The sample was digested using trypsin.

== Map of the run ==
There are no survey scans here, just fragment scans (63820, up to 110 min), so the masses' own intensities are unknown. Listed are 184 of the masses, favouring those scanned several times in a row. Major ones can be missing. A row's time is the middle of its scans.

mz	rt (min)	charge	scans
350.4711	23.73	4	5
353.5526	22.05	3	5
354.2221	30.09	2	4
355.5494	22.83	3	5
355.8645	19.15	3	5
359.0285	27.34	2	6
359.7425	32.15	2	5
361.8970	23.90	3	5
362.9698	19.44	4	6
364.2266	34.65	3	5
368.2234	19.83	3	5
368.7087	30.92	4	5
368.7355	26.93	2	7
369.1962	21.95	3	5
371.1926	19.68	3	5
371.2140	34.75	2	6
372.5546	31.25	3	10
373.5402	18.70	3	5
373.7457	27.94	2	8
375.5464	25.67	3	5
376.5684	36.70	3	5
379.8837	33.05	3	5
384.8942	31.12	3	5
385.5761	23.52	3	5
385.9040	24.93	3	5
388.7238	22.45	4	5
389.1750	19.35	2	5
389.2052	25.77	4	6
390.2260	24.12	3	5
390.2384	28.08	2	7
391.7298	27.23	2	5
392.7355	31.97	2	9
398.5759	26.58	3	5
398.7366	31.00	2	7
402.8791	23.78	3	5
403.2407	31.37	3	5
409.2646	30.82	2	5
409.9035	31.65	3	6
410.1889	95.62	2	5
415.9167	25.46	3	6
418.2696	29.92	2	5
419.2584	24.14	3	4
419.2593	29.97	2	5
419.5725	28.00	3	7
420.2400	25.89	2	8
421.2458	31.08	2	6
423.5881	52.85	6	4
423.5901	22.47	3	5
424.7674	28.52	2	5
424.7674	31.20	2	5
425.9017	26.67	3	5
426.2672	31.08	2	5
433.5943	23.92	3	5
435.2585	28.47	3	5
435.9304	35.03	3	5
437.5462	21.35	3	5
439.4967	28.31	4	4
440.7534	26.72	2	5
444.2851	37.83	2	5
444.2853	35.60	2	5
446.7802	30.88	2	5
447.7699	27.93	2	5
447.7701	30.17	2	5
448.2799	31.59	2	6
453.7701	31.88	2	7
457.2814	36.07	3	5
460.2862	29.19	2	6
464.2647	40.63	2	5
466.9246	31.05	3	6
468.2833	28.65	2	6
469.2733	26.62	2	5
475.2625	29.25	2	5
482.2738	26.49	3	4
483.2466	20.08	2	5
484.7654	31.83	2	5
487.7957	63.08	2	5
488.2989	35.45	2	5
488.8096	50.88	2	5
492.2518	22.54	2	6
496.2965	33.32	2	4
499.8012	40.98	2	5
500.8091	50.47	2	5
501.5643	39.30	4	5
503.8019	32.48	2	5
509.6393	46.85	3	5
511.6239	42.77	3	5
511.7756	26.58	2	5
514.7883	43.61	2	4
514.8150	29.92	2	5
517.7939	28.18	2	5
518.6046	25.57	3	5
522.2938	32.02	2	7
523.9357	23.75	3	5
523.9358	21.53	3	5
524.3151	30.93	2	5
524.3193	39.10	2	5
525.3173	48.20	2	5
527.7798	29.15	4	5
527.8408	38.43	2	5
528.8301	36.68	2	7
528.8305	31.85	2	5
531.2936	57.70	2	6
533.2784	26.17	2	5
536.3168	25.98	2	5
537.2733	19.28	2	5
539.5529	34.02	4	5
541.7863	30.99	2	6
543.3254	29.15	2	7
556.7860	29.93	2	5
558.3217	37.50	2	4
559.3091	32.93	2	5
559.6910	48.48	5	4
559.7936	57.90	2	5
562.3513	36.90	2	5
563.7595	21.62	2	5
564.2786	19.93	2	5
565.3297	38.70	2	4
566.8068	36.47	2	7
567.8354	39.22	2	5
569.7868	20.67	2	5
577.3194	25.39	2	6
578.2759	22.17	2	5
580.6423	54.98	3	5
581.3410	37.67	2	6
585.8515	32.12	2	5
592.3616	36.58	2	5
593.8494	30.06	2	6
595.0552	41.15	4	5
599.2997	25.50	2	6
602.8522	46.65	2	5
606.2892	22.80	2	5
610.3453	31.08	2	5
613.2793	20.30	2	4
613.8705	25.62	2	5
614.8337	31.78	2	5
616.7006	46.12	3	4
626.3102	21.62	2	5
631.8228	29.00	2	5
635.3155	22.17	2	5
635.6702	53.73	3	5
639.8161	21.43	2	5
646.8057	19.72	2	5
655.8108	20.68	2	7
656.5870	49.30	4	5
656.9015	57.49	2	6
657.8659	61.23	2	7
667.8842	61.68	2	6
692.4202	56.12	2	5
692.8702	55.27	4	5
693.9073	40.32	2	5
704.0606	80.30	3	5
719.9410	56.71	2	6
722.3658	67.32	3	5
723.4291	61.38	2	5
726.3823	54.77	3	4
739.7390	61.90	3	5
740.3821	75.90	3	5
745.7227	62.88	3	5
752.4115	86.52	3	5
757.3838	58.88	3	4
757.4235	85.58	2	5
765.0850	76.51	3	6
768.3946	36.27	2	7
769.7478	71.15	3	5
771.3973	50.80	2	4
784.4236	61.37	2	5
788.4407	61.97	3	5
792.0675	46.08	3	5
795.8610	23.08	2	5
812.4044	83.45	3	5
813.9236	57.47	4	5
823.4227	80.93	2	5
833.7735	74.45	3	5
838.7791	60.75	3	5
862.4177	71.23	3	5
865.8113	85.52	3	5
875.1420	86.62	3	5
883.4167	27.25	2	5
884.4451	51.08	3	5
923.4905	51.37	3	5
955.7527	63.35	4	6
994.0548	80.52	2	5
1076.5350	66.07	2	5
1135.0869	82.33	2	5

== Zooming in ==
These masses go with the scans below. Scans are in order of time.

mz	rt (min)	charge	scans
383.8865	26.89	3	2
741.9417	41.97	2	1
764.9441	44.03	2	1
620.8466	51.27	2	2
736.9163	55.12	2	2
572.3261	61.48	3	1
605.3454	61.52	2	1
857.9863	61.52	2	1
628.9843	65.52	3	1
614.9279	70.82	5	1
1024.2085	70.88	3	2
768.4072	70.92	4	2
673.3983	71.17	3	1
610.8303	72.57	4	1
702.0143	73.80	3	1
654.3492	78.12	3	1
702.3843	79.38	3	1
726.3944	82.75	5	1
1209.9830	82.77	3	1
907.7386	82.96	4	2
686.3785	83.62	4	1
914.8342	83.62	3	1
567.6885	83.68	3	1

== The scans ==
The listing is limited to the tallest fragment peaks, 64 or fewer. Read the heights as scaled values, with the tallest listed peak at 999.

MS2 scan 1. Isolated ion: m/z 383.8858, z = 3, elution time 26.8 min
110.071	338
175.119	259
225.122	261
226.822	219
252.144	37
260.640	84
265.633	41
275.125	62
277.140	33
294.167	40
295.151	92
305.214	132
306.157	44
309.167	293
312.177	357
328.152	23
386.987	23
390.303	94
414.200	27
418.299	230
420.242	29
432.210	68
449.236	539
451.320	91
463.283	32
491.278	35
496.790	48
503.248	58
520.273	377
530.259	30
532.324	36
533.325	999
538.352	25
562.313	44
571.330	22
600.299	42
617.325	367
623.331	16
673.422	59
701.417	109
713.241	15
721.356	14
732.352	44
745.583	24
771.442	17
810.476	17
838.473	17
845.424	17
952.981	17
Annotation: 110.071 immonium H; 175.119 y(1); 225.122 y(3)++; 260.640 y(4)++; 275.125 internal HH; 294.167 y(2)-H2O; 295.151 y(2)-NH3; 305.214 whole tag; 306.157 internal PAH; 309.167 y(5)++; 312.177 y(2); 390.303 a(1); 418.299 b(1); 432.210 y(3)-NH3; 449.236 y(3); 503.248 y(4)-NH3; 520.273 y(4); 533.325 b(2); 600.299 y(5)-NH3; 617.325 y(5); 673.422 a(4); 701.417 b(4); 732.352 y(6); 810.476 a(5); 838.473 b(5)
Suggested sequence: [TMTpro]-LDPAHHR
ID confidence: 0.99
Close rivals: none

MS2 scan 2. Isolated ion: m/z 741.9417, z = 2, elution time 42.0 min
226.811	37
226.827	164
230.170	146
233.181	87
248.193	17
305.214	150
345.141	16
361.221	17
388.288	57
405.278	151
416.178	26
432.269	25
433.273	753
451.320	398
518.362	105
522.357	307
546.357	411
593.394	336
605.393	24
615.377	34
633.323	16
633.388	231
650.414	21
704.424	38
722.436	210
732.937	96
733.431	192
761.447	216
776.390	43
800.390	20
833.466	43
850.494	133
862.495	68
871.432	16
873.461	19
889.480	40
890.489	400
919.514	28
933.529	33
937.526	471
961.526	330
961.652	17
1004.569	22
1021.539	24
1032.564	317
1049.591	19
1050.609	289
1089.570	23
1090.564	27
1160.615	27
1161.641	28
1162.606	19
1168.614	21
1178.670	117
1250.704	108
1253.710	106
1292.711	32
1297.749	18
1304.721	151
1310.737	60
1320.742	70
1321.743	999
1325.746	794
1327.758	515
Annotation: 305.214 whole tag; 345.141 internal SQE; 405.278 a(1); 416.178 internal SQEA; 433.273 b(1); 451.320 y(1); 518.362 a(2); 522.357 y(2); 546.357 b(2); 593.394 y(3); 605.393 a(3); 615.377 b(3)-H2O; 633.388 b(3); 704.424 y(4)-H2O; 722.436 y(4); 732.937 precursor-H2O++; 733.431 precursor-NH3++; 761.447 b(4); 833.466 y(5)-NH3; 850.494 y(5); 862.495 a(5); 873.461 b(5)-NH3; 890.489 b(5); 919.514 y(6)-H2O; 933.529 a(6); 937.526 y(6); 961.526 b(6); 1004.569 a(7); 1032.564 b(7); 1050.609 y(7)
Suggested sequence: [TMTpro]-QISQEAAK[TMTpro]
ID confidence: 0.99
Close rivals: none

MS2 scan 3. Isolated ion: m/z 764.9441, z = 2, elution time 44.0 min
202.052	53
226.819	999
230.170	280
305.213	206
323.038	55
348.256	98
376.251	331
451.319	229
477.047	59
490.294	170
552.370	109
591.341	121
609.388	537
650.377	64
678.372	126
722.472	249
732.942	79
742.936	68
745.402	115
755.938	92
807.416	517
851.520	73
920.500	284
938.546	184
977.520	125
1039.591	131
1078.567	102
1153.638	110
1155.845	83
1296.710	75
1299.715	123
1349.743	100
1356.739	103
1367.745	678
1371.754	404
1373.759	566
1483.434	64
Annotation: 305.213 whole tag; 348.256 a(1); 376.251 b(1); 451.319 y(1); 490.294 b(2); 552.370 y(2); 591.341 b(3); 609.388 y(3); 650.377 a(4); 678.372 b(4); 722.472 y(4); 755.938 precursor-H2O++; 807.416 b(5); 851.520 y(5); 920.500 b(6); 938.546 y(6); 977.520 b(7); 1039.591 y(7); 1078.567 b(8); 1153.638 y(8)
Suggested sequence: [TMTpro]-ANTSEIGTK[TMTpro]
ID confidence: 0.99
Close rivals: none

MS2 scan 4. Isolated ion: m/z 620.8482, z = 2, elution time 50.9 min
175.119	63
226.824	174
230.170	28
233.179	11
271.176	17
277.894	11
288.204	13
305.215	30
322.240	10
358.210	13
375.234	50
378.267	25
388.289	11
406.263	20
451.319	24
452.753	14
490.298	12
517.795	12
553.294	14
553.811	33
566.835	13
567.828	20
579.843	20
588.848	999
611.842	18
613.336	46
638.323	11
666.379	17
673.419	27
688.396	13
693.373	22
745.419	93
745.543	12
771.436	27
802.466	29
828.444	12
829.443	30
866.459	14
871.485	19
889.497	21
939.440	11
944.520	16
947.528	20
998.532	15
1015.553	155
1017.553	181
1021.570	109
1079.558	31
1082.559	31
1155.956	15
Annotation: 175.119 y(1); 271.176 y(2)-NH3; 288.204 y(2); 305.215 whole tag; 358.210 y(3)-NH3; 375.234 y(3); 378.267 a(1); 406.263 b(1); 553.294 b(2); 588.848 precursor-CH4SO++; 611.842 precursor-H2O++; 666.379 b(3); 673.419 b(4)-CH4SO; 688.396 y(6); 771.436 y(7)-CH4SO; 802.466 b(5)-CH4SO; 866.459 b(5); 889.497 b(6)-CH4SO
Suggested sequence: [TMTpro]-TM[Oxidation]LAESLR
ID confidence: 0.90
Close rivals: none

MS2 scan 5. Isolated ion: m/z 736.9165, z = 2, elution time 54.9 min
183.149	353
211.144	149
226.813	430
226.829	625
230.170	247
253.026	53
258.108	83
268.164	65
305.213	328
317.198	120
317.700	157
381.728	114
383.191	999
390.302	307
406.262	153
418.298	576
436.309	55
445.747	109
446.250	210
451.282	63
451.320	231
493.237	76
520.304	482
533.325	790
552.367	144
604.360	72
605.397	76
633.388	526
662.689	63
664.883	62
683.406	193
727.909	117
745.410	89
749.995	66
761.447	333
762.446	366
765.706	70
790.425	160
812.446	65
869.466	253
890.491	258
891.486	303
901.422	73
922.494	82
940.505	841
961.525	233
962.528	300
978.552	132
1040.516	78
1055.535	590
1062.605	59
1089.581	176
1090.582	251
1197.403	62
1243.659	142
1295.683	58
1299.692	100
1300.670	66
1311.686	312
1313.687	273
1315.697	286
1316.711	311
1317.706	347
Annotation: 258.108 internal AGE; 305.213 whole tag; 390.302 a(1); 418.298 b(1); 451.320 y(1); 533.325 b(2); 552.367 y(2); 604.360 b(3); 683.406 y(3); 727.909 precursor-H2O++; 790.425 b(5); 812.446 y(4); 869.466 y(5); 922.494 y(6)-H2O; 940.505 y(6); 1055.535 y(7)
Suggested sequence: [TMTpro]-IN[Deamidated]AGEMTK[TMTpro]
ID confidence: 0.99
Close rivals: none

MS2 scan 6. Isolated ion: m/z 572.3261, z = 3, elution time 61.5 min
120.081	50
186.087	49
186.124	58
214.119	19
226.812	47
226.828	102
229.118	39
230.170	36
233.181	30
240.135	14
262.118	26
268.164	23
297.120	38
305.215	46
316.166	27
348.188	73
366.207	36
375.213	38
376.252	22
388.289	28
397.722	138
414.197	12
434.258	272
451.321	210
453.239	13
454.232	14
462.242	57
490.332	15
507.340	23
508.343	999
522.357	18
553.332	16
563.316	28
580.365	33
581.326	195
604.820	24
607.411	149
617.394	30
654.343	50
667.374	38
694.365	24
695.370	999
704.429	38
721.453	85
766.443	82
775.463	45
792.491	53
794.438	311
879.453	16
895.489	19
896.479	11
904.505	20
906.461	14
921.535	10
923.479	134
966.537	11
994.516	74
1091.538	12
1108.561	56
Annotation: 120.081 immonium F; 186.087 internal AN; 186.124 internal NV-CO; 214.119 internal NV; 229.118 internal VE; 262.118 internal FN; 305.215 whole tag; 414.197 internal NVEA; 434.258 b(1); 451.321 y(1); 490.332 y(2)-H2O; 508.343 y(2); 553.332 a(2); 563.316 b(2)-H2O; 581.326 b(2); 607.411 y(3); 667.374 a(3); 695.370 b(3); 704.429 y(4)-NH3; 721.453 y(4); 766.443 a(4); 775.463 y(5)-NH3; 792.491 y(5); 794.438 b(4); 895.489 a(5); 904.505 y(6)-NH3; 906.461 b(5)-NH3; 921.535 y(6); 923.479 b(5); 994.516 b(6); 1091.538 b(7)-NH3; 1108.561 b(7)
Suggested sequence: [TMTpro]-EFNVEANVGK[TMTpro]
ID confidence: 0.99
Close rivals: none

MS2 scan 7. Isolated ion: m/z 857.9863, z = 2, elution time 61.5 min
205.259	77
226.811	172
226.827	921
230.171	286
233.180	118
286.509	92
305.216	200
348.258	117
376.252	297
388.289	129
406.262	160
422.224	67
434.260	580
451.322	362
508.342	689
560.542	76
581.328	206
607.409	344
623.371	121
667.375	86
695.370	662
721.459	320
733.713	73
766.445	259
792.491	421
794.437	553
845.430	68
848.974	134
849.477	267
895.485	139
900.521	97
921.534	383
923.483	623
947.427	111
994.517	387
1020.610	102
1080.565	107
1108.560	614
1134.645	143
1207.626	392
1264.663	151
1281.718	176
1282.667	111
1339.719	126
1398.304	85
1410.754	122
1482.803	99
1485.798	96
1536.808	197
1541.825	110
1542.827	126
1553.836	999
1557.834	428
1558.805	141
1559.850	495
Same neutral mass as scan 6, at another charge and at about the same time. Recurring here: scan 6's b(6), b(7), y(1), y(2), y(3), y(4), y(5) and y(6).
Annotation: 305.216 whole tag; 406.262 a(1); 434.260 b(1); 451.322 y(1); 508.342 y(2); 581.328 b(2); 607.409 y(3); 667.375 a(3); 695.370 b(3); 721.459 y(4); 766.445 a(4); 792.491 y(5); 794.437 b(4); 848.974 precursor-H2O++; 849.477 precursor-NH3++; 895.485 a(5); 921.534 y(6); 923.483 b(5); 994.517 b(6); 1020.610 y(7); 1080.565 a(7); 1108.560 b(7); 1134.645 y(8); 1207.626 b(8); 1264.663 b(9); 1281.718 y(9)
Suggested sequence: [TMTpro]-EFNVEANVGK[TMTpro]
ID confidence: 0.99
Close rivals: none

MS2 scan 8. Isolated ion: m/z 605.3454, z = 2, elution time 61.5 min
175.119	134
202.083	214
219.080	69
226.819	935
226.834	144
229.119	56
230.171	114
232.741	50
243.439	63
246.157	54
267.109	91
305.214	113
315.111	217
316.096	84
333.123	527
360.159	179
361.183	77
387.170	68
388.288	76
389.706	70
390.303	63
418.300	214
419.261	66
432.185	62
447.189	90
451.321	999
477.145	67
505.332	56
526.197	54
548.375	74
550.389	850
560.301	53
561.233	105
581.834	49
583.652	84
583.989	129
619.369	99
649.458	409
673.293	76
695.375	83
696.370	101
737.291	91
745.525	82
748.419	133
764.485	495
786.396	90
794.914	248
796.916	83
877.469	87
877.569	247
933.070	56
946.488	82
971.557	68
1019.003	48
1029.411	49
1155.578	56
Annotation: 202.083 b(2); 219.080 internal SM; 229.119 internal LD; 305.214 whole tag; 315.111 b(3)-H2O; 316.096 b(3)-NH3; 333.123 b(3); 360.159 internal MLD; 447.189 internal SMLD; 451.321 y(1); 550.389 y(2); 561.233 b(5); 649.458 y(3); 764.485 y(4); 877.569 y(5)
Suggested sequence: NSMLDVVK[TMTpro]
ID confidence: 0.99
Close rivals: none

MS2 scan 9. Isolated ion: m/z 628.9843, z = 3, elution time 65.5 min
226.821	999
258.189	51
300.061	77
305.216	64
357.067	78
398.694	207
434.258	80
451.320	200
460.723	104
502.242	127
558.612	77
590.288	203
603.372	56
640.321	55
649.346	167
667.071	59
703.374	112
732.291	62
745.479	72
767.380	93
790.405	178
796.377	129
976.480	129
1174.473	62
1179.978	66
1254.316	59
Annotation: 305.216 whole tag; 434.258 b(1); 590.288 y(6); 649.346 b(3); 703.374 y(7); 790.405 y(8); 796.377 b(4); 976.480 y(9)
Suggested sequence: [TMTpro]-ESQM[Oxidation]IWSLGASAER
ID confidence: 0.99
Close rivals: none

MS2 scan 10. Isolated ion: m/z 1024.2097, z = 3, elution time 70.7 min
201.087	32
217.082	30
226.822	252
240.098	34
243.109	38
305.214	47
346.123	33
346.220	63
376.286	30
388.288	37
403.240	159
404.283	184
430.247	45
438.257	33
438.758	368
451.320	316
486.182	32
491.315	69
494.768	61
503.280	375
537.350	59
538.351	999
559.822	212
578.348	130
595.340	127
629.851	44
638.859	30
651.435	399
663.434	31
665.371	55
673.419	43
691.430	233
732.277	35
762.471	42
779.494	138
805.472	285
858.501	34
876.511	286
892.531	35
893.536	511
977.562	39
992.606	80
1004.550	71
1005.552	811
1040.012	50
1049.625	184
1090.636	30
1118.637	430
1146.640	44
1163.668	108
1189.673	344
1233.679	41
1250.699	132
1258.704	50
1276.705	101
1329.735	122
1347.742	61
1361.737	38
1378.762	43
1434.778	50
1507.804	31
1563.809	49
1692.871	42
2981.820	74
Annotation: 201.087 internal AE; 217.082 internal SE; 243.109 internal NQ; 305.214 whole tag; 346.123 internal SEE; 376.286 a(1); 404.283 b(1); 438.758 y(5)-NH3++; 451.320 y(1); 491.315 b(2); 538.351 y(2); 578.348 b(3); 651.435 y(3); 663.434 a(4); 673.419 b(4)-H2O; 691.430 b(4); 762.471 y(4)-NH3; 779.494 y(4); 805.472 b(5); 858.501 b(6)-H2O; 876.511 b(6); 893.536 y(5); 977.562 a(7); 992.606 y(6); 1005.552 b(7); 1049.625 y(7); 1090.636 a(8); 1118.637 b(8); 1146.640 y(8)-NH3; 1163.668 y(8); 1189.673 b(9); 1233.679 y(9)-NH3; 1250.699 y(9); 1258.704 b(10)-H2O; 1276.705 b(10); 1329.735 b(11)-H2O; 1347.742 b(11); 1361.737 y(10)-NH3; 1378.762 y(10); 1434.778 b(12); 1507.804 y(11); 1563.809 b(13); 1692.871 b(14)
Suggested sequence: [TMTpro]-VSSLNAEIASASEEQSNGVNQISK[TMTpro]
ID confidence: 0.99
Close rivals: none

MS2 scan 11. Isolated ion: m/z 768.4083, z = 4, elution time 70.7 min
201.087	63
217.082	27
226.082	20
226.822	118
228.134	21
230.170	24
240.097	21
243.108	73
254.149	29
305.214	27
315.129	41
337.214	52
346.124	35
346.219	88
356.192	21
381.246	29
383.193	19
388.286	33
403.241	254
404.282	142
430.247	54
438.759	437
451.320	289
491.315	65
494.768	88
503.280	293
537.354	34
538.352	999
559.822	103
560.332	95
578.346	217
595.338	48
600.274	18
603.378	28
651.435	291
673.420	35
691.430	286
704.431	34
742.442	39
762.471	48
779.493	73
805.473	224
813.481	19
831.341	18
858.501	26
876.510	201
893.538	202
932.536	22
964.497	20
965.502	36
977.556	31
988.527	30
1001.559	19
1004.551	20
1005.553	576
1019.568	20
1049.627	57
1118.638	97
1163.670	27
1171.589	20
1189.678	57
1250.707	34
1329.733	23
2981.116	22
Same neutral mass as scan 10, at another charge and at about the same time. Recurring here: that scan's y(1), y(2), y(3), y(4), y(5), y(7), y(8) and y(9).
Annotation: 201.087 internal AE; 217.082 internal SE; 228.134 internal LN; 243.108 internal NQ; 305.214 whole tag; 315.129 internal NAE; 346.124 internal SEE; 356.192 internal NQI; 381.246 y(4)-H2O++; 404.282 b(1); 438.759 y(5)-NH3++; 451.320 y(1); 491.315 b(2); 538.352 y(2); 560.332 b(3)-H2O; 578.346 b(3); 651.435 y(3); 673.420 b(4)-H2O; 691.430 b(4); 762.471 y(4)-NH3; 779.493 y(4); 805.473 b(5); 858.501 b(6)-H2O; 876.510 b(6); 893.538 y(5); 977.556 a(7); 988.527 b(7)-NH3; 1005.553 b(7); 1049.627 y(7); 1118.638 b(8); 1163.670 y(8); 1189.678 b(9); 1250.707 y(9); 1329.733 b(11)-H2O
Suggested sequence: [TMTpro]-VSSLNAEIASASEEQSNGVNQISK[TMTpro]
ID confidence: 0.99
Close rivals: none

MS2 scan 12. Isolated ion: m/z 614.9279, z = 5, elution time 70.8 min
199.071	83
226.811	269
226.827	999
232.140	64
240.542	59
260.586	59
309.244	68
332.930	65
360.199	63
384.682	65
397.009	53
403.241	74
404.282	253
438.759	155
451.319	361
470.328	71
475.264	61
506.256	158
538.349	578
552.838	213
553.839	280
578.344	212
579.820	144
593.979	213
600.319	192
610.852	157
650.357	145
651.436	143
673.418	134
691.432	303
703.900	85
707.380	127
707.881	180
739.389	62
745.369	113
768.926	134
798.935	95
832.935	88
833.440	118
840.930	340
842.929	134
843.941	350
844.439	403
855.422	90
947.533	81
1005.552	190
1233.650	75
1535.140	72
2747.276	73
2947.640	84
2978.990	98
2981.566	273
The same neutral mass as scan 11, in a different charge state and at about the same time. Recurring here: that scan's b(1), b(3), b(4), b(7), y(1), y(2) and y(3).
Annotation: 404.282 b(1); 438.759 y(5)-NH3++; 451.319 y(1); 538.349 y(2); 578.344 b(3); 651.436 y(3); 673.418 b(4)-H2O; 691.432 b(4); 1005.552 b(7)
Suggested sequence: [TMTpro]-VSSLNAEIASASEEQSNGVNQISK[TMTpro]
ID confidence: 0.90
Close rivals: none

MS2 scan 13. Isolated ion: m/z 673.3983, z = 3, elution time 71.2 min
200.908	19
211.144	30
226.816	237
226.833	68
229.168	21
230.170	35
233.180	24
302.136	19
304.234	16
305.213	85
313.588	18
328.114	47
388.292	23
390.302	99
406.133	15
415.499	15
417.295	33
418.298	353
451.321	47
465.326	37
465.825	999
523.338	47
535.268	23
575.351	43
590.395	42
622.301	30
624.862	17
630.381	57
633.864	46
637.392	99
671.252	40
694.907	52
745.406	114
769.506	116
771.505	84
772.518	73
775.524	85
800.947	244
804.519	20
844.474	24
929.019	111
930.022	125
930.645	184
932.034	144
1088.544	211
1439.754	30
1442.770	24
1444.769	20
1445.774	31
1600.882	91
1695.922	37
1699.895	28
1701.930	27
Annotation: 211.144 internal PL; 305.213 whole tag; 328.114 internal PDD; 390.302 a(1); 417.295 y(4)++; 418.298 b(1); 465.825 y(5)++; 523.338 y(6)++; 590.395 y(2)-NH3; 630.381 b(3); 637.392 y(8)++; 671.252 internal PDDVED; 694.907 y(9)++; 745.406 b(4); 800.947 y(11)++; 844.474 b(5); 930.645 y(5); 1088.544 b(7); 1600.882 y(11)
Suggested sequence: [TMTpro]-LPDDVEDPLIK[TMTpro]R
ID confidence: 0.99
Close rivals: none

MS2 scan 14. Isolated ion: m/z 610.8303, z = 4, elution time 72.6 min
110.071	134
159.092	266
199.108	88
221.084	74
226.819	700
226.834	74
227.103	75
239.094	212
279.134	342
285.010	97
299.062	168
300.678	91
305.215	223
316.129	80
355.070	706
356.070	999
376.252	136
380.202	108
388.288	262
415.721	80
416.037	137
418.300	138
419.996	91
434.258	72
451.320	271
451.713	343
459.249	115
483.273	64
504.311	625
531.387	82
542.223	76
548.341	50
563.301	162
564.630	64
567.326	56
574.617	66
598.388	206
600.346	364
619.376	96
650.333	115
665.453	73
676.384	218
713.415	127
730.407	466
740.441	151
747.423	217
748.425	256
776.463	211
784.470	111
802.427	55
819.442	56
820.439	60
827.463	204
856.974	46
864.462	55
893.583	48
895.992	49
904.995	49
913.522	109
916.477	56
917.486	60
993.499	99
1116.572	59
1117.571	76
Annotation: 110.071 immonium H; 305.215 whole tag; 434.258 b(1); 451.713 b(5)++; 483.273 b(7)+++; 563.301 b(2); 564.630 b(9)+++; 650.333 b(3); 827.463 y(11)++; 864.462 y(7); 895.992 y(12)++; 993.499 y(8)
Suggested sequence: [TMTpro]-EESHDIK[TMTpro]EDFSNLIR
ID confidence: 0.90
Close rivals: none

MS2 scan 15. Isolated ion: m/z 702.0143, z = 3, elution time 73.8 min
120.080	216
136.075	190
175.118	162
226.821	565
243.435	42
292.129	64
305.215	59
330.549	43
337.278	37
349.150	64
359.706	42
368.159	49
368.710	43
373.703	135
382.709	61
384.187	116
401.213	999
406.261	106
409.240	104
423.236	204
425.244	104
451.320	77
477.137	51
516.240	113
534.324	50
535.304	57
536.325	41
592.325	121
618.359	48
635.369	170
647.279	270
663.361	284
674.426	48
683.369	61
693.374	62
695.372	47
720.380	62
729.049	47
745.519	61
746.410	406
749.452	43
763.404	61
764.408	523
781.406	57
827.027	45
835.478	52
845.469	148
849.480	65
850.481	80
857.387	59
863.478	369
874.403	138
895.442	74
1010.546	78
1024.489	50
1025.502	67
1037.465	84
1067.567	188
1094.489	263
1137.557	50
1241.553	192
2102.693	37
Annotation: 120.080 immonium F; 136.075 immonium Y; 175.118 y(1); 292.129 internal YQ; 305.215 whole tag; 349.150 internal GYQ; 368.159 internal FGY; 384.187 y(3)-NH3; 401.213 y(3); 406.261 b(1); 516.240 y(4); 535.304 b(2); 592.325 b(3); 635.369 a(4); 647.279 y(5); 663.361 b(4); 764.408 b(5); 835.478 a(6); 845.469 b(6)-H2O; 857.387 y(7)-NH3; 863.478 b(6); 874.403 y(7); 1010.546 b(7); 1037.465 y(8); 1067.567 b(8); 1094.489 y(9); 1241.553 y(10)
Suggested sequence: [TMTpro]-TEGATVFGYQVMDPER
ID confidence: 0.99
Close rivals: none

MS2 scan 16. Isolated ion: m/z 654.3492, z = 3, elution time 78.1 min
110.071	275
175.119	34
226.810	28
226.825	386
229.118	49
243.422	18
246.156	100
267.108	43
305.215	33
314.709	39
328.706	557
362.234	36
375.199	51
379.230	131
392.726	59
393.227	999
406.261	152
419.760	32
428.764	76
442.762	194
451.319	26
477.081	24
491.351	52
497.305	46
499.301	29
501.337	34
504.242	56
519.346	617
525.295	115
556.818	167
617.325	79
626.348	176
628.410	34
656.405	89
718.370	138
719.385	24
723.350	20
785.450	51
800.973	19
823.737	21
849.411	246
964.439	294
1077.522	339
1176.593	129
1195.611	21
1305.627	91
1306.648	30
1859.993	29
Annotation: 110.071 immonium H; 175.119 y(1); 229.118 internal EV; 246.156 y(2); 267.108 internal HE; 305.215 whole tag; 328.706 b(3)++; 375.199 y(3); 393.227 b(4)++; 406.261 b(1); 442.762 b(5)++; 491.351 a(2); 499.301 b(6)++; 501.337 b(2)-H2O; 504.242 y(4); 519.346 b(2); 556.818 b(7)++; 617.325 y(5); 628.410 a(3); 656.405 b(3); 718.370 y(6); 785.450 b(4); 849.411 y(7); 964.439 y(8); 1077.522 y(9); 1176.593 y(10); 1305.627 y(11)
Suggested sequence: [TMTpro]-TIHEVLDMTIEEAR
ID confidence: 0.99
Close rivals: none

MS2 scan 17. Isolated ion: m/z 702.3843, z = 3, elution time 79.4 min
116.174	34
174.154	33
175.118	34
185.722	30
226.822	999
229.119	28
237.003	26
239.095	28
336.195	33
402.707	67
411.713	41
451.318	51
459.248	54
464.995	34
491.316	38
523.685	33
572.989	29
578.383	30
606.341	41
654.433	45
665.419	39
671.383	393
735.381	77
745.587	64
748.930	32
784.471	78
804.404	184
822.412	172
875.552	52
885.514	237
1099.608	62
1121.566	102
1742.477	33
Annotation: 175.118 y(1); 336.195 y(6)++; 491.316 b(2); 606.341 b(3); 671.383 y(6); 735.381 b(4); 784.471 y(7); 804.404 b(5)-H2O; 822.412 b(5); 885.514 y(8); 1099.608 y(10); 1121.566 b(8)
Suggested sequence: [TMTpro]-SVDESLADVTLPANLTR
ID confidence: 0.99
Close rivals: none

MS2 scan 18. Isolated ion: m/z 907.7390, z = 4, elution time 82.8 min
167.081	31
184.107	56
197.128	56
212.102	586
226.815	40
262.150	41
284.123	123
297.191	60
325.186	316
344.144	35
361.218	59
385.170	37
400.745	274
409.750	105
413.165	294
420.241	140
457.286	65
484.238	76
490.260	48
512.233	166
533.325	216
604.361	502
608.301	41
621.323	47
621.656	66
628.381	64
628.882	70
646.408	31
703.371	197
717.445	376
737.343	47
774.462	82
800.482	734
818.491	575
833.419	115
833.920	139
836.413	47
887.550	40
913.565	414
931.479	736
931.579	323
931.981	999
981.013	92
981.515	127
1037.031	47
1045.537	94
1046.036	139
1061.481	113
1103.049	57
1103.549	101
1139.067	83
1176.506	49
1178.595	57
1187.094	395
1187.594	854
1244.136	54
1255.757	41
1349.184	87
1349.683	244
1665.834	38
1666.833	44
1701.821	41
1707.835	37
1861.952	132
Annotation: 184.107 internal PN-CO; 197.128 internal VP; 212.102 internal PN; 262.150 y(2); 284.123 internal PAD; 325.186 internal IPN; 344.144 internal DEV; 361.218 y(3); 413.165 internal PADE; 420.241 b(1); 490.260 y(4); 512.233 internal PADEV; 533.325 b(2); 604.361 b(3); 608.301 internal PNLPAD; 621.323 y(14)+++; 621.656 y(14)+++ iso1; 703.371 y(6); 717.445 b(4); 800.482 b(5)-H2O; 818.491 b(5); 833.419 y(12)++; 833.920 y(12)++ iso1; 913.565 b(6)-H2O; 931.479 y(14)++; 931.579 b(6); 931.981 y(14)++ iso1; 981.013 y(15)++; 981.515 y(15)++ iso1; 1037.031 y(16)-NH3++; 1045.537 y(16)++; 1046.036 y(16)++ iso1; 1061.481 y(9); 1103.049 y(17)++; 1103.549 y(17)++ iso1; 1176.506 y(10); 1187.094 y(19)++; 1187.594 y(19)++ iso1; 1255.757 b(9); 1349.184 y(22)++; 1349.683 y(22)++ iso1; 1665.834 y(12); 1666.833 y(12) iso1; 1861.952 y(14)
Suggested sequence: [TMTpro]-DIALTIPNLPADEVPVGK[TMTpro]DENDNVEVSR
ID confidence: 0.99
Close rivals: none

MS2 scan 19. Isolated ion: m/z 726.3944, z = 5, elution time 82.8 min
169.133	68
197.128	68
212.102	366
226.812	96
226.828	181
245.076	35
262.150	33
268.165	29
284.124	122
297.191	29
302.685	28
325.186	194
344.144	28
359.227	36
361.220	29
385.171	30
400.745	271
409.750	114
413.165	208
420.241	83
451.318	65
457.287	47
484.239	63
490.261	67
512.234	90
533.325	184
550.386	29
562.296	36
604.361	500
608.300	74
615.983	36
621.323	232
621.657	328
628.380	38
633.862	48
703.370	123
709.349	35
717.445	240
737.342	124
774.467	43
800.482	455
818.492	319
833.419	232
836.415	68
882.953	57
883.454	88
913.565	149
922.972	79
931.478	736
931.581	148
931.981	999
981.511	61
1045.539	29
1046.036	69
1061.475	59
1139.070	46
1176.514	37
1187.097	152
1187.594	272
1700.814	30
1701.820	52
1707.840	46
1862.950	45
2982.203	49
Same neutral mass as scan 18, in a different charge state and at about the same time. Shared peaks include that scan's y(6), y(9), y(10), y(12)++, y(14)++, y(14)+++, y(16)++ and y(19)++.
Annotation: 169.133 internal VP-CO; 197.128 internal VP; 212.102 internal PN; 245.076 internal DE; 262.150 y(2); 284.124 internal PAD; 325.186 internal IPN; 344.144 internal DEV; 361.220 y(3); 413.165 internal PADE; 420.241 b(1); 490.261 y(4); 512.234 internal PADEV; 533.325 b(2); 604.361 b(3); 608.300 internal PNLPAD; 621.323 y(14)+++; 621.657 y(14)+++ iso1; 703.370 y(6); 717.445 b(4); 800.482 b(5)-H2O; 818.492 b(5); 833.419 y(12)++; 882.953 y(13)++; 883.454 y(13)++ iso1; 913.565 b(6)-H2O; 922.972 y(14)-NH3++; 931.478 y(14)++; 931.581 b(6); 931.981 y(14)++ iso1; 1045.539 y(16)++; 1046.036 y(16)++ iso1; 1061.475 y(9); 1176.514 y(10); 1187.097 y(19)++; 1187.594 y(19)++ iso1
Suggested sequence: [TMTpro]-DIALTIPNLPADEVPVGK[TMTpro]DENDNVEVSR
ID confidence: 0.99
Close rivals: none

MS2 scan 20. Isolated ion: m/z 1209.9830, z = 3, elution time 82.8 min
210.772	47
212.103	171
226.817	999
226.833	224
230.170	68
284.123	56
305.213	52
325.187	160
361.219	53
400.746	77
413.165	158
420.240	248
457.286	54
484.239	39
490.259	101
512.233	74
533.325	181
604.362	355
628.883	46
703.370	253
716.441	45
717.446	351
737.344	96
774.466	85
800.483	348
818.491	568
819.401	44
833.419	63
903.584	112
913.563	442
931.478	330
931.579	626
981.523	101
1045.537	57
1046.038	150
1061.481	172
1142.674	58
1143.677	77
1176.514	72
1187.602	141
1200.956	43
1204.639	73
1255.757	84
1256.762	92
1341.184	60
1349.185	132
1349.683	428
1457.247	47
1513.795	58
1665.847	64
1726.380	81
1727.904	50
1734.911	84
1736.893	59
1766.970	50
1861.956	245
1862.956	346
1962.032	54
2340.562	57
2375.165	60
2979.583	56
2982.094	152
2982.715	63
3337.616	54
The same neutral mass as scan 18, in a different charge state and at about the same time. Recurring here: that scan's y(9), y(10), y(12), y(12)++, y(14), y(14)++, y(16)++ and y(22)++.
Annotation: 212.103 internal PN; 284.123 internal PAD; 305.213 whole tag; 325.187 internal IPN; 361.219 y(3); 413.165 internal PADE; 420.240 b(1); 490.259 y(4); 512.233 internal PADEV; 533.325 b(2); 604.362 b(3); 703.370 y(6); 717.446 b(4); 800.483 b(5)-H2O; 818.491 b(5); 833.419 y(12)++; 903.584 a(6); 913.563 b(6)-H2O; 931.478 y(14)++; 931.579 b(6); 1045.537 y(16)++; 1061.481 y(9); 1142.674 b(8); 1143.677 b(8) iso1; 1176.514 y(10); 1255.757 b(9); 1256.762 b(9) iso1; 1349.185 y(22)++; 1665.847 y(12); 1766.970 b(14); 1861.956 y(14); 1862.956 y(14) iso1
Suggested sequence: [TMTpro]-DIALTIPNLPADEVPVGK[TMTpro]DENDNVEVSR
ID confidence: 0.99
Close rivals: none

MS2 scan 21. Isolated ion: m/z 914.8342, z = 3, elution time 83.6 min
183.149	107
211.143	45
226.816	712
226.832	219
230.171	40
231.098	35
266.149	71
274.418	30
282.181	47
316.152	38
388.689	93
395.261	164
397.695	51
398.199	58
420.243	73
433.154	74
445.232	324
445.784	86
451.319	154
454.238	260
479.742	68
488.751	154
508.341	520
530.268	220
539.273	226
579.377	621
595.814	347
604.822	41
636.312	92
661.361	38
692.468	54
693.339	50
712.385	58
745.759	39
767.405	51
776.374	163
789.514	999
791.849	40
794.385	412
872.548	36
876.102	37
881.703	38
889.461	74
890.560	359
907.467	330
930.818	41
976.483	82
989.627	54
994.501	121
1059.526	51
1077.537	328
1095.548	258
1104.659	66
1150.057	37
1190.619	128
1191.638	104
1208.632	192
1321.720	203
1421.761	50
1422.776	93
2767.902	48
Annotation: 183.149 internal PI-CO; 211.143 internal PI; 231.098 internal TE; 282.181 internal PIA; 316.152 internal DVT; 395.261 y(5)++; 420.243 b(1); 433.154 internal TESD; 445.784 y(6)++; 451.319 y(1); 508.341 y(2); 579.377 y(3); 636.312 b(3); 692.468 y(4); 693.339 b(4); 776.374 b(5)-H2O; 789.514 y(5); 794.385 b(5); 872.548 y(6)-H2O; 889.461 b(6)-H2O; 890.560 y(6); 907.467 b(6); 976.483 b(7)-H2O; 989.627 y(7); 994.501 b(7); 1077.537 b(8)-H2O; 1095.548 b(8); 1104.659 y(8); 1190.619 b(9)-H2O; 1208.632 b(9); 1321.720 b(10); 1422.776 b(11)
Suggested sequence: [TMTpro]-DSEGTISTILTESDVTPIAGK[TMTpro]
ID confidence: 0.99
Close rivals: none

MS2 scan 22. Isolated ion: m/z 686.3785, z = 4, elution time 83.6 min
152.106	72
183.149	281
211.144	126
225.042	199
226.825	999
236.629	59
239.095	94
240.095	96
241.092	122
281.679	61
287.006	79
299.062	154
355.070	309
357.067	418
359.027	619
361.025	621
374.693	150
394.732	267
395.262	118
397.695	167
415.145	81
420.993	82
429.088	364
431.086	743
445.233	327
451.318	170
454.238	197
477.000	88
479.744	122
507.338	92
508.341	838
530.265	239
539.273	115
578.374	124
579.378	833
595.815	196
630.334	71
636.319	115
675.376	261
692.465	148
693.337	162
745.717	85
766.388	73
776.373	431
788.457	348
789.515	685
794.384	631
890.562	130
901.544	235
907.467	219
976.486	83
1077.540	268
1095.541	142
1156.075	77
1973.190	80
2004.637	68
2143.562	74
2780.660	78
Same neutral mass as scan 21, at another charge and at about the same time. Recurring here: scan 21's b(8), y(1), y(2), y(3), y(4), y(5), y(5)++ and y(6).
Annotation: 281.679 y(3)-NH3++; 395.262 y(5)++; 451.318 y(1); 508.341 y(2); 579.378 y(3); 636.319 b(3); 692.465 y(4); 693.337 b(4); 766.388 a(5); 776.373 b(5)-H2O; 789.515 y(5); 794.384 b(5); 890.562 y(6); 907.467 b(6); 976.486 b(7)-H2O; 1077.540 b(8)-H2O; 1095.541 b(8)
Suggested sequence: [TMTpro]-DSEGTISTILTESDVTPIAGK[TMTpro]
ID confidence: 0.99
Close rivals: none

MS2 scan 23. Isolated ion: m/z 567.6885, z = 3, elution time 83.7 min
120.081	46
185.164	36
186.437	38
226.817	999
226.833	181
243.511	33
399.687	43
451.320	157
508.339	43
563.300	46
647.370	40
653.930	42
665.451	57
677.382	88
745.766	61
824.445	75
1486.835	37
Annotation: none made
Suggested sequence: unidentified

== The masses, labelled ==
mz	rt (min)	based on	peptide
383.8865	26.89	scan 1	[TMTpro]-LDPAHHR
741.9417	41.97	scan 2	[TMTpro]-QISQEAAK[TMTpro]
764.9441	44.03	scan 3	[TMTpro]-ANTSEIGTK[TMTpro]
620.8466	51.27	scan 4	[TMTpro]-TM[Oxidation]LAESLR
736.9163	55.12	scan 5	[TMTpro]-IN[Deamidated]AGEMTK[TMTpro]
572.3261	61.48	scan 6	[TMTpro]-EFNVEANVGK[TMTpro]
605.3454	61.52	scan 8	NSMLDVVK[TMTpro]
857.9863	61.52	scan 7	[TMTpro]-EFNVEANVGK[TMTpro]
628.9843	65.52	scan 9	[TMTpro]-ESQM[Oxidation]IWSLGASAER
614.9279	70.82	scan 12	[TMTpro]-VSSLNAEIASASEEQSNGVNQISK[TMTpro]
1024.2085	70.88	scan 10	[TMTpro]-VSSLNAEIASASEEQSNGVNQISK[TMTpro]
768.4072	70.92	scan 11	[TMTpro]-VSSLNAEIASASEEQSNGVNQISK[TMTpro]
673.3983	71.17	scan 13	[TMTpro]-LPDDVEDPLIK[TMTpro]R
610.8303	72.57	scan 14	[TMTpro]-EESHDIK[TMTpro]EDFSNLIR
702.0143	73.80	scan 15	[TMTpro]-TEGATVFGYQVMDPER
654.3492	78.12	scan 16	[TMTpro]-TIHEVLDMTIEEAR
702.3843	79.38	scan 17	[TMTpro]-SVDESLADVTLPANLTR
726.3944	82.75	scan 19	[TMTpro]-DIALTIPNLPADEVPVGK[TMTpro]DENDNVEVSR
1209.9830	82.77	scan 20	[TMTpro]-DIALTIPNLPADEVPVGK[TMTpro]DENDNVEVSR
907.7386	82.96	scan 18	[TMTpro]-DIALTIPNLPADEVPVGK[TMTpro]DENDNVEVSR
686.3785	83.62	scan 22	[TMTpro]-DSEGTISTILTESDVTPIAGK[TMTpro]
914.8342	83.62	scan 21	[TMTpro]-DSEGTISTILTESDVTPIAGK[TMTpro]
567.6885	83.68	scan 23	unknown